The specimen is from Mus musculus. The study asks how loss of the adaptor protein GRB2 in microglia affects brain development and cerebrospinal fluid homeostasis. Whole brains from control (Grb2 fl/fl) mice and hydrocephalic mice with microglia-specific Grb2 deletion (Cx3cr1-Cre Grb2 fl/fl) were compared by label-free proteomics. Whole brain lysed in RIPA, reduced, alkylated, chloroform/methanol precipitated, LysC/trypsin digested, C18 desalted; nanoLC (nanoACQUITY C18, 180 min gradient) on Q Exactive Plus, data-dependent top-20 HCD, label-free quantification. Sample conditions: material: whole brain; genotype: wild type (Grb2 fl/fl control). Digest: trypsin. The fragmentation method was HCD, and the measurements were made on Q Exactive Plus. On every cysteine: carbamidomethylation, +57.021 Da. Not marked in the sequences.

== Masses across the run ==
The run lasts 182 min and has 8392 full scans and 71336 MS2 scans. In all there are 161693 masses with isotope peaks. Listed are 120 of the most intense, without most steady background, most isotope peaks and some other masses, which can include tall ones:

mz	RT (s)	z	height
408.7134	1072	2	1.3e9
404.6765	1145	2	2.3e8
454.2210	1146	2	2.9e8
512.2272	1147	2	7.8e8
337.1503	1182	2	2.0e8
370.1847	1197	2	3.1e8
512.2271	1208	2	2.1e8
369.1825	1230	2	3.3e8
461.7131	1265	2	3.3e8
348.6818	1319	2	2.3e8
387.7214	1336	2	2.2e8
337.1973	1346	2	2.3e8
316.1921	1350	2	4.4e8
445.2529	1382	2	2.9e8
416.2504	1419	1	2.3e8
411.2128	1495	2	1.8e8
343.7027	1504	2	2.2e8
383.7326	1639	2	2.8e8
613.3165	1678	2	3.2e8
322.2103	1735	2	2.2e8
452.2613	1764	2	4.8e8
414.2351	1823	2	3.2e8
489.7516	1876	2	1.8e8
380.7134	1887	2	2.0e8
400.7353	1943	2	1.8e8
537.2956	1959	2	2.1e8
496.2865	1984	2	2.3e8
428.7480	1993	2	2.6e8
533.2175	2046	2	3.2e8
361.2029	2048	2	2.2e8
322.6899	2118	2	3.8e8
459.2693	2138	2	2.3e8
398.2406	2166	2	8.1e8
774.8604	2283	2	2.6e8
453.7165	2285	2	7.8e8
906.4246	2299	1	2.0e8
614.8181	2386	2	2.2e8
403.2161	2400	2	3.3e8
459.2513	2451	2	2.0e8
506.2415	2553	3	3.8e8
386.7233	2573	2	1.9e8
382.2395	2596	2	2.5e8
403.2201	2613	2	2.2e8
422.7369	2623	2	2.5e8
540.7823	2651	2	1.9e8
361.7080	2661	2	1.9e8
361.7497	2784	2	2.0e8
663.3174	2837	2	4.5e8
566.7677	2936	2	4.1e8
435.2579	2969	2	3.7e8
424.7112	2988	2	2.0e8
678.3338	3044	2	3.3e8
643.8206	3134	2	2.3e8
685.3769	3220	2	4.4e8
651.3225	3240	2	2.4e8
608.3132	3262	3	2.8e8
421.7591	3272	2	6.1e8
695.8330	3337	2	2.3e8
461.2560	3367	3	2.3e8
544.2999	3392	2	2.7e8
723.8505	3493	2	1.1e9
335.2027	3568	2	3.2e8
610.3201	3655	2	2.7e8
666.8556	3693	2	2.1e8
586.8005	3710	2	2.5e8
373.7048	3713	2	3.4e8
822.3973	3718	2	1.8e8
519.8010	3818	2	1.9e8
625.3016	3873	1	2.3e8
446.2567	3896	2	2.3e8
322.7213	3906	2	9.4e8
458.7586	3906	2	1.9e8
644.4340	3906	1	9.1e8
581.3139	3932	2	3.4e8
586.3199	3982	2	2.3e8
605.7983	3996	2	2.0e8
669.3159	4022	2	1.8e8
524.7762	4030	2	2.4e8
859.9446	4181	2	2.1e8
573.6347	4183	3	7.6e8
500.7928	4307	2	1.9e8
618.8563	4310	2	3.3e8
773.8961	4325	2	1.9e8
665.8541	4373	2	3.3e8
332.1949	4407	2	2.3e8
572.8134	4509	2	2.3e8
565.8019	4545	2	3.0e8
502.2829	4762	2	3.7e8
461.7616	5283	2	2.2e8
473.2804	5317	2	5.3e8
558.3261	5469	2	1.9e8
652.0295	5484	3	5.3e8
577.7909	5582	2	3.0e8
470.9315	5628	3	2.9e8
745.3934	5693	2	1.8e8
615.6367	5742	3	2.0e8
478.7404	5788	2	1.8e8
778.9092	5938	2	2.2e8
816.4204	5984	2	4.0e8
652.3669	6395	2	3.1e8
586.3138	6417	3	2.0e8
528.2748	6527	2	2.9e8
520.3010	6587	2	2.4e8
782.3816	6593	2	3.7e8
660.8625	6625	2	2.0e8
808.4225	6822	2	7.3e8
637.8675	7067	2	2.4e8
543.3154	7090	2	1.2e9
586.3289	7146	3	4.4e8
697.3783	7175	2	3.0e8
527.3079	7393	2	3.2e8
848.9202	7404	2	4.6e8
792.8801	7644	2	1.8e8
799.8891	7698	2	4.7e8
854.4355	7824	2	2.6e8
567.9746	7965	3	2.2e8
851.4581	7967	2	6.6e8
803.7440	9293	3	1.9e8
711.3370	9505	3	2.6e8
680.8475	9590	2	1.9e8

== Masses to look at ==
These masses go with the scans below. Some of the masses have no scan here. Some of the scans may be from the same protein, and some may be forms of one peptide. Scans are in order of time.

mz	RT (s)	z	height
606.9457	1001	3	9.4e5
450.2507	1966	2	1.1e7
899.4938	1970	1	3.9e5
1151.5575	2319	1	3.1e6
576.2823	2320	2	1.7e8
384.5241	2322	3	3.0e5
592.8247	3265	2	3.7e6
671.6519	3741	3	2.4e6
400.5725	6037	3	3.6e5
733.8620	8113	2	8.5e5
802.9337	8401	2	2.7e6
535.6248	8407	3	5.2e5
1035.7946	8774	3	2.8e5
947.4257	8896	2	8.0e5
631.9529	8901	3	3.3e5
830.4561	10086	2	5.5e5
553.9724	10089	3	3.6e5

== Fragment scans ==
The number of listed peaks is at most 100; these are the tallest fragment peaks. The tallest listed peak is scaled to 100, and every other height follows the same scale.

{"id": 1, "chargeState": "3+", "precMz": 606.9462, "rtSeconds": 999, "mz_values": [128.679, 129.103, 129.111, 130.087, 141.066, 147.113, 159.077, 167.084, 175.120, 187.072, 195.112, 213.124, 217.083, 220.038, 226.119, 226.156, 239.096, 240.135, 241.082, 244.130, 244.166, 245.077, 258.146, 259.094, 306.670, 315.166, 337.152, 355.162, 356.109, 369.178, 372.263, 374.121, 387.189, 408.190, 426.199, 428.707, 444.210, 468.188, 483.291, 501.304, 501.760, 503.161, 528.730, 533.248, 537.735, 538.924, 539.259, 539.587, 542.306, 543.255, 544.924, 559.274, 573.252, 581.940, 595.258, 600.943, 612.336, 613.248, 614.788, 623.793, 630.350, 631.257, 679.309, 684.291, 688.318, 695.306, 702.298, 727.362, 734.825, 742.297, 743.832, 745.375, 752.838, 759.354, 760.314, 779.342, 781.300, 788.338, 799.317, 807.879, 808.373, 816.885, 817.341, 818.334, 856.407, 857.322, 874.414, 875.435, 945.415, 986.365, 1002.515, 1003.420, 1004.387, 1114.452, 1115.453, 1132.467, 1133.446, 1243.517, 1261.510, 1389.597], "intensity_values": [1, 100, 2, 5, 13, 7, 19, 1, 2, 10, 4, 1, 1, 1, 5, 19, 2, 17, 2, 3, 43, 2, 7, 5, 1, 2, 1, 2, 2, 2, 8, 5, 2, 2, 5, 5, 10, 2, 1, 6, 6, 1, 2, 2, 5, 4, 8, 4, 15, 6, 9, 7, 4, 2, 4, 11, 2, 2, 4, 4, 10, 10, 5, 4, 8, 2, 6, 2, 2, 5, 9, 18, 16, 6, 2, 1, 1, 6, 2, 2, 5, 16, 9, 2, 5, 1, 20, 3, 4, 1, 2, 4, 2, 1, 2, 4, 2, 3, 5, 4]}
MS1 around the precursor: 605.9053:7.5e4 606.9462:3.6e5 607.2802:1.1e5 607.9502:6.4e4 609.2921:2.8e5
Fragment ions: {"147.113": "y1", "244.166": "y2", "372.263": "y3", "501.304": "y4", "630.350": "y5", "745.375": "y6", "874.414": "y7", "1002.515": "y8", "501.760": "y8^2+", "559.274": "y9^2+", "623.793": "y10^2+", "688.318": "y11^2+", "752.838": "y12^2+", "816.885": "y13^2+", "544.924": "y13^3+", "187.072": "b2", "315.166": "b3", "444.210": "b4", "573.252": "b5", "702.298": "b6", "945.415": "b8", "537.735": "b9^2+", "788.338": "b13^2+", "129.103": "y1-H2O", "130.087": "y1-NH3", "226.156": "y2-H2O", "483.291": "y4-H2O", "612.336": "y5-H2O", "306.670": "y5-H2O^2+", "727.362": "y6-H2O", "856.407": "y7-H2O", "428.707": "y7-H2O^2+", "614.788": "y10-H2O^2+", "679.309": "y11-H2O^2+", "743.832": "y12-H2O^2+", "807.879": "y13-H2O^2+", "808.373": "y13-NH3^2+", "426.199": "b4-H2O", "684.291": "b6-H2O", "799.317": "b7-H2O", "528.730": "b9-H2O^2+", "159.077": "a2", "600.943": "p-H2O^3+", "217.083": "ED-CO internal", "240.135": "EK-H2O internal", "241.082": "EE-H2O internal", "244.130": "DK internal", "245.077": "ED internal", "258.146": "EK internal", "259.094": "EE internal", "356.109": "EED-H2O internal", "369.178": "EKE-H2O internal", "374.121": "EED internal", "387.189": "EKE internal", "503.161": "EEED internal"}
Possible peptides:
1. GEKEEEDKEDEEKPK (prob. 0.99)
Source protein: Heat shock protein HSP 90-beta (Hsp90ab1, P11499)

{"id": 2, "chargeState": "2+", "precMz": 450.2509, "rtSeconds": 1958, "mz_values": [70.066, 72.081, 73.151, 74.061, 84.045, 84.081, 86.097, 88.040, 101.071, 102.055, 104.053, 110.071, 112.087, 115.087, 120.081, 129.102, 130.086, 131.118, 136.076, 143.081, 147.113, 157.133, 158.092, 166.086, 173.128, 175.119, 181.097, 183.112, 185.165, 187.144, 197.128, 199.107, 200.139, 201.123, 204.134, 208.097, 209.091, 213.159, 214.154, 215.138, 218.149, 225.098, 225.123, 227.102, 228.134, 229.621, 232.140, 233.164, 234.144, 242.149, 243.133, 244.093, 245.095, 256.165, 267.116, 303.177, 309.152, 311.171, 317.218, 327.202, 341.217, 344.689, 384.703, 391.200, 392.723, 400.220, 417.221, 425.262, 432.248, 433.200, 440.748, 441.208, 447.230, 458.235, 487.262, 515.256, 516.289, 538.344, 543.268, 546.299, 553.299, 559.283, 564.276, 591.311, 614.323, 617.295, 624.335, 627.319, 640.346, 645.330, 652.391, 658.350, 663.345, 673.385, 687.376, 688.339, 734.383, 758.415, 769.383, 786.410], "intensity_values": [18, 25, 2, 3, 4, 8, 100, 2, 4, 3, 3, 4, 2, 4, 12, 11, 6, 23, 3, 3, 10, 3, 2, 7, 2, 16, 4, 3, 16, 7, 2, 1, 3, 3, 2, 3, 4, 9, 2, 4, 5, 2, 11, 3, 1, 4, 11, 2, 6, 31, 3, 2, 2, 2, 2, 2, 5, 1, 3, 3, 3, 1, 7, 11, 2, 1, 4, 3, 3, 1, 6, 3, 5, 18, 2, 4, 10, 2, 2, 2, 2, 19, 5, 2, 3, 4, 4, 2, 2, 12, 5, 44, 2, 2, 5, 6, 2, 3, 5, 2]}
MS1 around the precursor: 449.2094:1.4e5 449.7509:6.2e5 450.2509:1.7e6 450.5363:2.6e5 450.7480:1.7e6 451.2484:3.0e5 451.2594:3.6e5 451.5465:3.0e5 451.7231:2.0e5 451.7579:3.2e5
Fragment ions: {"175.119": "y1", "232.140": "y2", "458.235": "y4", "229.621": "y4^2+", "559.283": "y5", "658.350": "y6", "786.410": "y7", "242.149": "b2", "341.217": "b3", "158.092": "y1-NH3", "441.208": "y4-NH3", "640.346": "y6-H2O", "769.383": "y7-NH3", "384.703": "y7-H2O^2+", "225.123": "b2-NH3", "214.154": "a2", "173.128": "VT-CO internal", "181.097": "TP-H2O internal", "183.112": "VT-H2O internal", "199.107": "TP internal", "200.139": "QV-CO internal", "201.123": "VT internal", "209.091": "PE-H2O internal", "227.102": "PE internal", "228.134": "QV internal", "70.066": "immonium P", "72.081": "immonium V", "74.061": "immonium T", "84.045": "immonium E-H2O", "86.097": "immonium L/I", "101.071": "immonium Q", "102.055": "immonium E", "112.087": "immonium R-NH3"}
Possible peptides:
1. LQVTPEGR (prob. 0.99)
Source protein: 1-phosphatidylinositol 4,5-bisphosphate phosphodiesterase beta-1 (Plcb1, Q9Z1B3)

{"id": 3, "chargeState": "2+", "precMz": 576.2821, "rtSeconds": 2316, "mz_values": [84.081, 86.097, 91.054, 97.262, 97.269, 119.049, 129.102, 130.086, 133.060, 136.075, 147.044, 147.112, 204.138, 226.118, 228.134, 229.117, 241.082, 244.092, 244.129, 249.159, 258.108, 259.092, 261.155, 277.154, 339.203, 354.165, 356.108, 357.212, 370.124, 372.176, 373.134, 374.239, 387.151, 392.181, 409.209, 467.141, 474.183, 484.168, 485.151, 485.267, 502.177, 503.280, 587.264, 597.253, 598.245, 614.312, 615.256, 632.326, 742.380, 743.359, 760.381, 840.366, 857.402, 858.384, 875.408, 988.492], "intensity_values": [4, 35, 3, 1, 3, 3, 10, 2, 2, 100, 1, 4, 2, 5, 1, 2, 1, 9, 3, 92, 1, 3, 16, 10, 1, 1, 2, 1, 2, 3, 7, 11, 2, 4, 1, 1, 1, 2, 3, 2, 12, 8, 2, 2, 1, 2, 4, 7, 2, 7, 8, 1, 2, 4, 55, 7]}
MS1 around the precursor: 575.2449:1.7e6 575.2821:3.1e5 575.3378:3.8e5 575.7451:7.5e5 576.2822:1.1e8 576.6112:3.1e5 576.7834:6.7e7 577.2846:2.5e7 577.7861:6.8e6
Fragment ions: {"147.112": "y1", "261.155": "y2", "374.239": "y3", "503.280": "y4", "632.326": "y5", "760.381": "y6", "875.408": "y7", "988.492": "y8", "277.154": "b2", "392.181": "b3", "129.102": "y1-H2O", "130.086": "y1-NH3", "244.129": "y2-NH3", "357.212": "y3-NH3", "485.267": "y4-H2O", "614.312": "y5-H2O", "743.359": "y6-NH3", "857.402": "y7-H2O", "858.384": "y7-NH3", "249.159": "a2", "228.134": "LN internal", "229.117": "ID internal", "241.082": "EE-H2O internal", "244.092": "DQ internal", "258.108": "QE internal", "259.092": "EE internal", "354.165": "EEL-H2O internal", "372.176": "EEL internal", "373.134": "DQE internal", "387.151": "QEE internal", "502.177": "DQEE internal", "84.081": "immonium K-NH3", "86.097": "immonium L/I", "136.075": "immonium Y"}
Possible peptides:
1. YIDQEELNK (prob. 0.99)
Source protein: Heat shock protein HSP 90-beta (Hsp90ab1, P11499) (or a close relative)

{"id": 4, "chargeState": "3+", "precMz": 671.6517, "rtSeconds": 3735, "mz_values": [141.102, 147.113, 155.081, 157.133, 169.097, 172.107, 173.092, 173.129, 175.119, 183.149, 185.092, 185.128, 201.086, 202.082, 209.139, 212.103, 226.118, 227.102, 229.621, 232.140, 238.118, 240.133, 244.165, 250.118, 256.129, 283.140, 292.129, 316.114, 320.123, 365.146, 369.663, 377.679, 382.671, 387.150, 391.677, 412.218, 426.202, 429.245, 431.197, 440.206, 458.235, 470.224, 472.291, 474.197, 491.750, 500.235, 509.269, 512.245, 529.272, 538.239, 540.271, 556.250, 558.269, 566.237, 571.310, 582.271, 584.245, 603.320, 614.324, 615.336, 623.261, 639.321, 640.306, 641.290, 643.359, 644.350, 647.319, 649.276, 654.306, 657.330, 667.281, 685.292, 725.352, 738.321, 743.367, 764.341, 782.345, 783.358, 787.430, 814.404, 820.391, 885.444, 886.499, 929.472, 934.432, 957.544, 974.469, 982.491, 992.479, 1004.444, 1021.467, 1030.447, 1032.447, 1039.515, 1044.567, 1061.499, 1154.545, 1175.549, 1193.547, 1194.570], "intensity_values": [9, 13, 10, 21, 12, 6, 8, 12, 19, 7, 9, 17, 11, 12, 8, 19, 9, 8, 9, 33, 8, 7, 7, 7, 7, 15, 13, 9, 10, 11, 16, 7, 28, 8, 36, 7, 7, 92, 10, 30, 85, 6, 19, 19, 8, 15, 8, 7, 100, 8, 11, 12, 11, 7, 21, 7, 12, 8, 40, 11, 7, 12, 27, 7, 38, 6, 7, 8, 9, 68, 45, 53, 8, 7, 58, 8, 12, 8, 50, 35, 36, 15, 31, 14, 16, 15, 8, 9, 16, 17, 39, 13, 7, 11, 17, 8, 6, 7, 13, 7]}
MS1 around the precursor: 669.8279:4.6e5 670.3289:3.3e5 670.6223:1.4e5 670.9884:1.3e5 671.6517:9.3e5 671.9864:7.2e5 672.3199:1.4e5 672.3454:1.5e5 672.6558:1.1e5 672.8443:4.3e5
Fragment ions: {"175.119": "y1", "232.140": "y2", "458.235": "y4", "229.621": "y4^2+", "529.272": "y5", "657.330": "y6", "820.391": "y7", "934.432": "y8", "1021.467": "y9", "584.245": "b5", "685.292": "b6", "782.345": "b7", "391.677": "b7^2+", "440.206": "b8^2+", "992.479": "b9", "1193.547": "b11", "512.245": "y5-NH3", "639.321": "y6-H2O", "640.306": "y6-NH3", "1004.444": "y9-NH3", "566.237": "b5-H2O", "667.281": "b6-H2O", "764.341": "b7-H2O", "382.671": "b7-H2O^2+", "431.197": "b8-H2O^2+", "974.469": "b9-H2O", "1061.499": "b10-H2O", "1175.549": "b11-H2O", "256.129": "a3", "556.250": "a5", "141.102": "AP-CO internal", "155.081": "GP internal", "169.097": "AP internal", "202.082": "SN internal", "227.102": "PE internal", "292.129": "YQ internal", "365.146": "SNY internal", "412.218": "PISN internal", "509.269": "PPISN internal"}
Possible peptides:
1. EGPHYTPPISNYQAPEGR (prob. 0.99)
Source protein: Large ribosomal subunit protein mL40 (Mrpl40, Q9Z2Q5)

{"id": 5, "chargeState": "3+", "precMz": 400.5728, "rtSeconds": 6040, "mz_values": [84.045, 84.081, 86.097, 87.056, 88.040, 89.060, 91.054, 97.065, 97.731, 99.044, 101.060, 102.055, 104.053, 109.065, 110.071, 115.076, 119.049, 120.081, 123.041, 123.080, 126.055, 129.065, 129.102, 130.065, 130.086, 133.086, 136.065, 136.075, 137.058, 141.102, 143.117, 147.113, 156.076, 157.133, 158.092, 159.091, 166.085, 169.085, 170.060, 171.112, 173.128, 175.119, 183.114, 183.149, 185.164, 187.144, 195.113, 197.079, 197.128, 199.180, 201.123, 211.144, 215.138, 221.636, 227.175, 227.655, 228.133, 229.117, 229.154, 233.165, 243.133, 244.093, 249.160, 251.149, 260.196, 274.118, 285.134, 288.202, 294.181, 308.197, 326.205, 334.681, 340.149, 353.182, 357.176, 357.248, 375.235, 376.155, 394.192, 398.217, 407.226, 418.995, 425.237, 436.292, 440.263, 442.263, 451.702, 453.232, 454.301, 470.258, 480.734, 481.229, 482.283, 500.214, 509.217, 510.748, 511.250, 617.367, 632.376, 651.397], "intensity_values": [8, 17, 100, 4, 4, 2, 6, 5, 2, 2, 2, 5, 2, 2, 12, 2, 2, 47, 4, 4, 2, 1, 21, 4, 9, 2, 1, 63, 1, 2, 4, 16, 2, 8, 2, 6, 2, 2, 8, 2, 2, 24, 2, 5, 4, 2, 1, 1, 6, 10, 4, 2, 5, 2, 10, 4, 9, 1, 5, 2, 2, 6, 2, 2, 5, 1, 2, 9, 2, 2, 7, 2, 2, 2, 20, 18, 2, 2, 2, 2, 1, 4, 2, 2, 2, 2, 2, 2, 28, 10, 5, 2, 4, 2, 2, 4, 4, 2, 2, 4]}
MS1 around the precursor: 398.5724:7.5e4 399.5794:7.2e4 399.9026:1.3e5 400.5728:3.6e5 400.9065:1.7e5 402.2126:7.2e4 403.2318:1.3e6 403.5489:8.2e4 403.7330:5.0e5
Fragment ions: {"147.113": "y1", "260.196": "y2", "357.248": "y3", "454.301": "y4", "227.655": "y4^2+", "617.367": "y5", "228.133": "b2", "357.176": "b3", "470.258": "b4", "129.102": "y1-H2O", "130.086": "y1-NH3", "436.292": "y4-H2O", "340.149": "b3-NH3", "453.232": "b4-NH3", "442.263": "a4", "183.149": "PL-CO internal", "195.113": "PP internal", "199.180": "IL-CO internal", "211.144": "PL internal", "215.138": "EI-CO internal", "227.175": "IL internal", "243.133": "EI internal", "244.093": "NE internal", "308.197": "PPL internal", "84.045": "immonium E-H2O", "84.081": "immonium K-NH3", "86.097": "immonium L/I", "87.056": "immonium N", "102.055": "immonium E", "136.075": "immonium Y"}
Possible peptides:
1. LNEILYPPLK (prob. 0.99)
Source protein: 1-phosphatidylinositol 4,5-bisphosphate phosphodiesterase beta-1 (Plcb1, Q9Z1B3)

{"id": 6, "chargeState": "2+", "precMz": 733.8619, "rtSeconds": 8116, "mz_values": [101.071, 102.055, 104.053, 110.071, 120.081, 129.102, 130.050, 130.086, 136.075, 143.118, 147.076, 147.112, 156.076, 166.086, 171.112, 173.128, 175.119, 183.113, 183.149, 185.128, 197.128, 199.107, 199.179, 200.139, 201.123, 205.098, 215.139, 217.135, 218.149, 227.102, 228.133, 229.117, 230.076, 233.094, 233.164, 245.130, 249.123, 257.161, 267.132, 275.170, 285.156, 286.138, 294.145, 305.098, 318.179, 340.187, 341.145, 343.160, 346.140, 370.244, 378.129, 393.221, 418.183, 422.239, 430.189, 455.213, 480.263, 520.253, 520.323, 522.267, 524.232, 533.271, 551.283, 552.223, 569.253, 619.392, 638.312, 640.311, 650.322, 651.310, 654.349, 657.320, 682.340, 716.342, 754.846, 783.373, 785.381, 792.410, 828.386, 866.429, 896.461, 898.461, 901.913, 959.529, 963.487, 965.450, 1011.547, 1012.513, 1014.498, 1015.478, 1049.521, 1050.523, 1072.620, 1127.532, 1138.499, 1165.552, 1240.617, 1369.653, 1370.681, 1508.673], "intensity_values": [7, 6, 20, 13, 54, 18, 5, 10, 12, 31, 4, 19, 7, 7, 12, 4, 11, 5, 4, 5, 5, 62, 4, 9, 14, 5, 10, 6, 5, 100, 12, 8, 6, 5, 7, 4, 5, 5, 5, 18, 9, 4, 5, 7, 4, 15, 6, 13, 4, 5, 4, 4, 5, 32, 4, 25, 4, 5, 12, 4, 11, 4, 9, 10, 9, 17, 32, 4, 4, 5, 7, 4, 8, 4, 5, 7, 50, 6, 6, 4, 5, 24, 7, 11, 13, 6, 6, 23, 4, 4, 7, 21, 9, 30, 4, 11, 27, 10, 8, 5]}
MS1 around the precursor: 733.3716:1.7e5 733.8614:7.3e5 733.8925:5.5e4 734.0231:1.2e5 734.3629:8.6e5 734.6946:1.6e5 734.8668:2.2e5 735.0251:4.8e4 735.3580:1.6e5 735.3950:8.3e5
Fragment ions: {"147.112": "y1", "218.149": "y2", "275.170": "y3", "422.239": "y4", "551.283": "y5", "638.312": "y6", "785.381": "y7", "898.461": "y8", "1012.513": "y9", "1127.532": "y10", "1240.617": "y11", "1369.653": "y12", "227.102": "b2", "340.187": "b3", "455.213": "b4", "569.253": "b5", "682.340": "b6", "129.102": "y1-H2O", "130.086": "y1-NH3", "200.139": "y2-H2O", "201.123": "y2-NH3", "257.161": "y3-H2O", "533.271": "y5-H2O", "552.223": "b5-NH3", "199.107": "a2", "205.098": "FG internal", "228.133": "NI internal", "229.117": "ID internal", "230.076": "DN internal", "343.160": "IDN internal", "102.055": "immonium E", "120.081": "immonium F"}
Possible peptides:
1. PEIDNIFSEFGAK (prob. 0.99)
Source protein: 1-phosphatidylinositol 4,5-bisphosphate phosphodiesterase beta-1 (Plcb1, Q9Z1B3)

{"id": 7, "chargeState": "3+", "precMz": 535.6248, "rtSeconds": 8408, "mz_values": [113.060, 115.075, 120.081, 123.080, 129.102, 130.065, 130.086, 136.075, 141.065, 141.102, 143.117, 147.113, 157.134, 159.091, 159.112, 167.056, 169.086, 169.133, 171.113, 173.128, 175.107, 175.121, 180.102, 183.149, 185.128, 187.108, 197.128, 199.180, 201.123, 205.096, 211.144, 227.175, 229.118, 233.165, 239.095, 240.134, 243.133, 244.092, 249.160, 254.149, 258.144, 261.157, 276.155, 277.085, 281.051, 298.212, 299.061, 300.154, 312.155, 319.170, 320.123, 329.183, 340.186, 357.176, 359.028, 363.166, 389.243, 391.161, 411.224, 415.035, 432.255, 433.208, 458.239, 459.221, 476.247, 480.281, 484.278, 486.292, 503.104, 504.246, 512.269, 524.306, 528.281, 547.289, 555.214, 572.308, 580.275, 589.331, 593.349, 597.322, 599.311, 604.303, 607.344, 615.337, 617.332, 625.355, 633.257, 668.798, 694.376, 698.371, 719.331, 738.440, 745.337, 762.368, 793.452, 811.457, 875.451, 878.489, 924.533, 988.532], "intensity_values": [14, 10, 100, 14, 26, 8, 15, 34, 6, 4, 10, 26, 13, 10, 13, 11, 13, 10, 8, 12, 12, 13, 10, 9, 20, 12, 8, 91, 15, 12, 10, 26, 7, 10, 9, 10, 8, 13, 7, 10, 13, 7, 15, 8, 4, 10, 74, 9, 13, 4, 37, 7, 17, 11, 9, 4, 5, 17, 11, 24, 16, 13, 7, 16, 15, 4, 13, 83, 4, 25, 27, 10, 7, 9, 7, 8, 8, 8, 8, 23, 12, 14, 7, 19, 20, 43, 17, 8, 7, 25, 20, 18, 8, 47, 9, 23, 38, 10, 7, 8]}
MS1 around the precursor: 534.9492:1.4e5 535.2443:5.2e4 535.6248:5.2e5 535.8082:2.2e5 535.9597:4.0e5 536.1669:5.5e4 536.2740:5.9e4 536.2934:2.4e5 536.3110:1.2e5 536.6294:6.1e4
Fragment ions: {"147.113": "y1", "276.155": "y2", "389.243": "y3", "486.292": "y4", "615.337": "y5", "762.368": "y6", "875.451": "y7", "988.532": "y8", "227.175": "b2", "617.332": "b6", "129.102": "y1-H2O", "130.086": "y1-NH3", "258.144": "y2-H2O", "597.322": "y5-H2O", "698.371": "y6-CH4SO", "745.337": "y6-NH3", "811.457": "y7-CH4SO", "924.533": "y8-CH4SO", "528.281": "b5-H2O", "599.311": "b6-H2O", "199.180": "a2", "589.331": "a6", "244.092": "GDA internal", "298.212": "ALL internal", "300.154": "DAL internal", "320.123": "FGD internal", "340.186": "EPL internal", "357.176": "GDAL internal", "391.161": "FGDA internal", "433.208": "IFGD internal", "120.081": "immonium F"}
Possible peptides:
1. LIFGDALLM[+15.9949]EPLEK (prob. 0.99)
Source protein: 1-phosphatidylinositol 4,5-bisphosphate phosphodiesterase beta-1 (Plcb1, Q9Z1B3)

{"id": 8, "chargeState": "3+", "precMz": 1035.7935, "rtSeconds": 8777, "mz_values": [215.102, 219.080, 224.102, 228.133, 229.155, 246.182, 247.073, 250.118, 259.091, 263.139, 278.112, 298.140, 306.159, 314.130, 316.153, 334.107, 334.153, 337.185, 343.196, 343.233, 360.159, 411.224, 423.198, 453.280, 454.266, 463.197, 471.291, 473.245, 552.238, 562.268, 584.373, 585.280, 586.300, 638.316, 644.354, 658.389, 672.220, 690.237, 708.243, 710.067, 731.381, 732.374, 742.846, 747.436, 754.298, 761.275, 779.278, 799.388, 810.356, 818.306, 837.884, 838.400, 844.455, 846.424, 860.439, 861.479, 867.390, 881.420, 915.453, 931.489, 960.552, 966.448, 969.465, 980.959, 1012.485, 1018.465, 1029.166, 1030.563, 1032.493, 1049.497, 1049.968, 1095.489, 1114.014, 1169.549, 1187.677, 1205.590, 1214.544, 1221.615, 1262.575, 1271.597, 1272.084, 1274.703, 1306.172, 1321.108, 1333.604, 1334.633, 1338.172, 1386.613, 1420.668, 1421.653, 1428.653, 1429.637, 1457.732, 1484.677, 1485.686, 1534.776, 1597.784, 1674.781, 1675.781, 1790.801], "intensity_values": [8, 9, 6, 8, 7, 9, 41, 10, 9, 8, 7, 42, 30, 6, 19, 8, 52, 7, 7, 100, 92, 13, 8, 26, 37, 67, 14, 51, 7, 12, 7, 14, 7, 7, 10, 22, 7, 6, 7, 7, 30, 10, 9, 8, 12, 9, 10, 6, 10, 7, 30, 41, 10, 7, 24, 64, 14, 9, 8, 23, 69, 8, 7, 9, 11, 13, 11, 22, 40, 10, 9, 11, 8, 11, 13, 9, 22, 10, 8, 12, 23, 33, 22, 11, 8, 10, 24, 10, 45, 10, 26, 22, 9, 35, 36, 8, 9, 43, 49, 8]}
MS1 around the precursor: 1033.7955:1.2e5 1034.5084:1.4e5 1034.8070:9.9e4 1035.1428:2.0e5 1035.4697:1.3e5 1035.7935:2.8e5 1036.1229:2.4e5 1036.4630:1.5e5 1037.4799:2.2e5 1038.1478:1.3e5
Fragment ions: {"246.182": "y2", "343.233": "y3", "471.291": "y4", "584.373": "y5", "747.436": "y6", "861.479": "y7", "960.552": "y8", "1187.677": "y10", "1274.703": "y11", "1534.776": "y13", "708.243": "b7", "779.278": "b8", "229.155": "y2-NH3", "453.280": "y4-H2O", "454.266": "y4-NH3", "844.455": "y7-NH3", "690.237": "b7-H2O", "761.275": "b8-H2O", "818.306": "b9-H2O", "278.112": "a3", "334.107": "SMD internal"}
Possible peptides:
1. SSMDEGTAGSEAM[+15.9949]ATEEMSNLVNYIQPVK (prob. 0.55)
2. SSMDEGTAGSEAMATEEM[+15.9949]SNLVNYIQPVK (prob. 0.30)
Localization is not certain.
Source protein: 1-phosphatidylinositol 4,5-bisphosphate phosphodiesterase beta-1 (Plcb1, Q9Z1B3)

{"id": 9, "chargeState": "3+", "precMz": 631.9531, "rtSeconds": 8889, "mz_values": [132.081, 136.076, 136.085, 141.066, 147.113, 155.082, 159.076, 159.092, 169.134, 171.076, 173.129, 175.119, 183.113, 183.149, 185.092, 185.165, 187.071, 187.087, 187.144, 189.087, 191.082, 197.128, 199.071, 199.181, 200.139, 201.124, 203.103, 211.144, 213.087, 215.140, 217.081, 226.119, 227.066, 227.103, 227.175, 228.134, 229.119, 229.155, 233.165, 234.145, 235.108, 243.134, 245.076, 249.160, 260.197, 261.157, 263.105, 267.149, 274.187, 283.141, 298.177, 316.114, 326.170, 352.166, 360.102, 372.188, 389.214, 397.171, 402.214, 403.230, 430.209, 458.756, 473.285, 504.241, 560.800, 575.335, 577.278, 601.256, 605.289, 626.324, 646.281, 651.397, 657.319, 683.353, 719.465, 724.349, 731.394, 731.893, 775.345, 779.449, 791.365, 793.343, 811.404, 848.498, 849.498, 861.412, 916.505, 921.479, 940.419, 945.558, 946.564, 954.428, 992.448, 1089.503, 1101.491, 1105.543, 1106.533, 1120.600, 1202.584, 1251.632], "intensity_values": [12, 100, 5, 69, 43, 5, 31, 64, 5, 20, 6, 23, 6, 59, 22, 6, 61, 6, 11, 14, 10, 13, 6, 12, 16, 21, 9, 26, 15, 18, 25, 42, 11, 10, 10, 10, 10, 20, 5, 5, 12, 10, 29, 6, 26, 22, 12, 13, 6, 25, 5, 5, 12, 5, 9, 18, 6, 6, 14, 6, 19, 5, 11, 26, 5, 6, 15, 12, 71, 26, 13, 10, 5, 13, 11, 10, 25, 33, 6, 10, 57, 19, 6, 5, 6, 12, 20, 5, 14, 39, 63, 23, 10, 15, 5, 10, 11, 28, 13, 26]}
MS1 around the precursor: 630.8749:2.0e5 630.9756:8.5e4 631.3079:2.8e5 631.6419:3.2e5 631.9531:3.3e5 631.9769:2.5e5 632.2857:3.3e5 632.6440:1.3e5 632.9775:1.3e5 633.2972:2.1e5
Fragment ions: {"147.113": "y1", "261.157": "y2", "389.214": "y3", "504.241": "y4", "605.289": "y5", "791.365": "y6", "954.428": "y7", "1101.491": "y8", "217.081": "b2", "646.281": "b6", "793.343": "b7", "940.419": "b8", "372.188": "y3-NH3", "199.071": "b2-H2O", "775.345": "b7-H2O", "189.087": "a2", "283.141": "PQG internal", "352.166": "GFF internal", "430.209": "PQGF internal", "577.278": "PQGFF internal", "136.076": "immonium Y", "159.092": "immonium W"}
Possible peptides:
1. TDPQGFFFYWTDQNK (prob. 0.99)
Source protein: 1-phosphatidylinositol 4,5-bisphosphate phosphodiesterase beta-1 (Plcb1, Q9Z1B3)
Looks chimeric with: ADEDPIMGFHQMFLLK, charge 3, m/z 631.31; its peaks: b2 187.071, y2 260.197, b3 316.114, y6 779.449, y7 916.505, y9 1120.600, y10 1251.632

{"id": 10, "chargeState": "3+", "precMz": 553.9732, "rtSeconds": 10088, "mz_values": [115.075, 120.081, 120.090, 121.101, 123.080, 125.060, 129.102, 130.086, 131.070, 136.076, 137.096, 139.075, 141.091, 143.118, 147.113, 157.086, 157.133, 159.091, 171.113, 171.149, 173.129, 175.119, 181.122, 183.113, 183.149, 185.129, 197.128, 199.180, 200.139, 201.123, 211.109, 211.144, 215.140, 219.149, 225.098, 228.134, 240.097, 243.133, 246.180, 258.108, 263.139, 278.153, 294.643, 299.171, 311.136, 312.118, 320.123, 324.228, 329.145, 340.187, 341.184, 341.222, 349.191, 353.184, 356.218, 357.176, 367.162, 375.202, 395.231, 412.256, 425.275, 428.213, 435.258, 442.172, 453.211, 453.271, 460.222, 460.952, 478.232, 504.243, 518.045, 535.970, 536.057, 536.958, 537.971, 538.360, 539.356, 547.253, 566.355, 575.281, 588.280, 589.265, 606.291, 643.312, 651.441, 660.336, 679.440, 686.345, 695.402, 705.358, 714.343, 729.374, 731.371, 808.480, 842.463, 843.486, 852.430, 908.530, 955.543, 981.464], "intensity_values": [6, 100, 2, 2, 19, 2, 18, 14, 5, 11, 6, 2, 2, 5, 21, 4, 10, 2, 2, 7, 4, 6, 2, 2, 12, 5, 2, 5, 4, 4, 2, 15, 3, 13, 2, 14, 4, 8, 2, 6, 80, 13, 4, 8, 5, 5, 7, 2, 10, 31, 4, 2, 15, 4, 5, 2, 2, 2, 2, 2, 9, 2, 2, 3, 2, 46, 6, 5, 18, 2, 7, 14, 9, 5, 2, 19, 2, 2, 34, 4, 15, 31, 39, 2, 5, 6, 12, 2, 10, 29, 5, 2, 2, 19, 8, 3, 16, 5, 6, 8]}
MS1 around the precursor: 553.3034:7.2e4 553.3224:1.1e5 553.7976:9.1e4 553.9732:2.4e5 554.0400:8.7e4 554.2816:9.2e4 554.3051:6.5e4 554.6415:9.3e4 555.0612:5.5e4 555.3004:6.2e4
Fragment ions: {"147.113": "y1", "278.153": "y2", "349.191": "y3", "478.232": "y4", "606.291": "y5", "705.358": "y6", "353.184": "y6^2+", "852.430": "y7", "981.464": "y8", "211.144": "b2", "324.228": "b3", "453.271": "b4", "566.355": "b5", "679.440": "b6", "808.480": "b7", "955.543": "b8", "129.102": "y1-H2O", "130.086": "y1-NH3", "460.222": "y4-H2O", "588.280": "y5-H2O", "589.265": "y5-NH3", "294.643": "y5-H2O^2+", "660.336": "y11-NH3^2+", "435.258": "b4-H2O", "183.149": "a2", "425.275": "a4", "538.360": "a5", "651.441": "a6", "200.139": "VQ-CO internal", "215.140": "LE-CO internal", "228.134": "VQ internal", "240.097": "QE-H2O internal", "243.133": "LE internal", "258.108": "QE internal", "311.136": "QEA-H2O internal", "329.145": "QEA internal", "340.187": "PLE internal", "356.218": "LEI internal", "357.176": "VQE internal", "375.202": "FVQ internal", "428.213": "VQEA internal", "504.243": "EFVQ internal", "695.402": "PLEILE internal", "120.081": "immonium F"}
Possible peptides:
1. LPLEILEFVQEAMK (prob. 0.99)
Source protein: 1-phosphatidylinositol 4,5-bisphosphate phosphodiesterase beta-1 (Plcb1, Q9Z1B3)

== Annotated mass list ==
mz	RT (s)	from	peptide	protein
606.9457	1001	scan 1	GEKEEEDKEDEEKPK	Hsp90ab1
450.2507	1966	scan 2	LQVTPEGR	Plcb1
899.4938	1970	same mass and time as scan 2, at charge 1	LQVTPEGR	Plcb1
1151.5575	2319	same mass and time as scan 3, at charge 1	YIDQEELNK	Hsp90ab1 (or a close relative)
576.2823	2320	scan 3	YIDQEELNK	Hsp90ab1 (or a close relative)
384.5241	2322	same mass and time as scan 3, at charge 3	YIDQEELNK	Hsp90ab1 (or a close relative)
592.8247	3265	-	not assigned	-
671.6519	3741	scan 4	EGPHYTPPISNYQAPEGR	Mrpl40
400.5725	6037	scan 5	LNEILYPPLK	Plcb1
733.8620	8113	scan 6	PEIDNIFSEFGAK	Plcb1
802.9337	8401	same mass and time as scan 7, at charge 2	LIFGDALLM[+15.9949]EPLEK	Plcb1
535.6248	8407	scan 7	LIFGDALLM[+15.9949]EPLEK	Plcb1
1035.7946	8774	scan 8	SSMDEGTAGSEAM[+15.9949]ATEEMSNLVNYIQPVK (site uncertain)	Plcb1
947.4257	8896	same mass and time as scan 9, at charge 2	TDPQGFFFYWTDQNK	Plcb1
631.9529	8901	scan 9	TDPQGFFFYWTDQNK	Plcb1
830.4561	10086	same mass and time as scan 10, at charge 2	LPLEILEFVQEAMK	Plcb1
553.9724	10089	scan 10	LPLEILEFVQEAMK	Plcb1

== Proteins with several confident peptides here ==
- Scans 1 and 3: 2 peptides of Heat shock protein HSP 90-beta (Hsp90ab1, P11499). These scans cover residues 235-249 and 276-284 of its 724 residues. 1 of the peptides could also come from a close relative.
- Scans 2, 5, 6, 7, 8, 9 and 10: 7 peptides of 1-phosphatidylinositol 4,5-bisphosphate phosphodiesterase beta-1 (Plcb1, Q9Z1B3). These scans cover residues 45-59, 161-168, 223-235, 258-267, 430-443, 523-551 and 1157-1170 of its 1216 residues.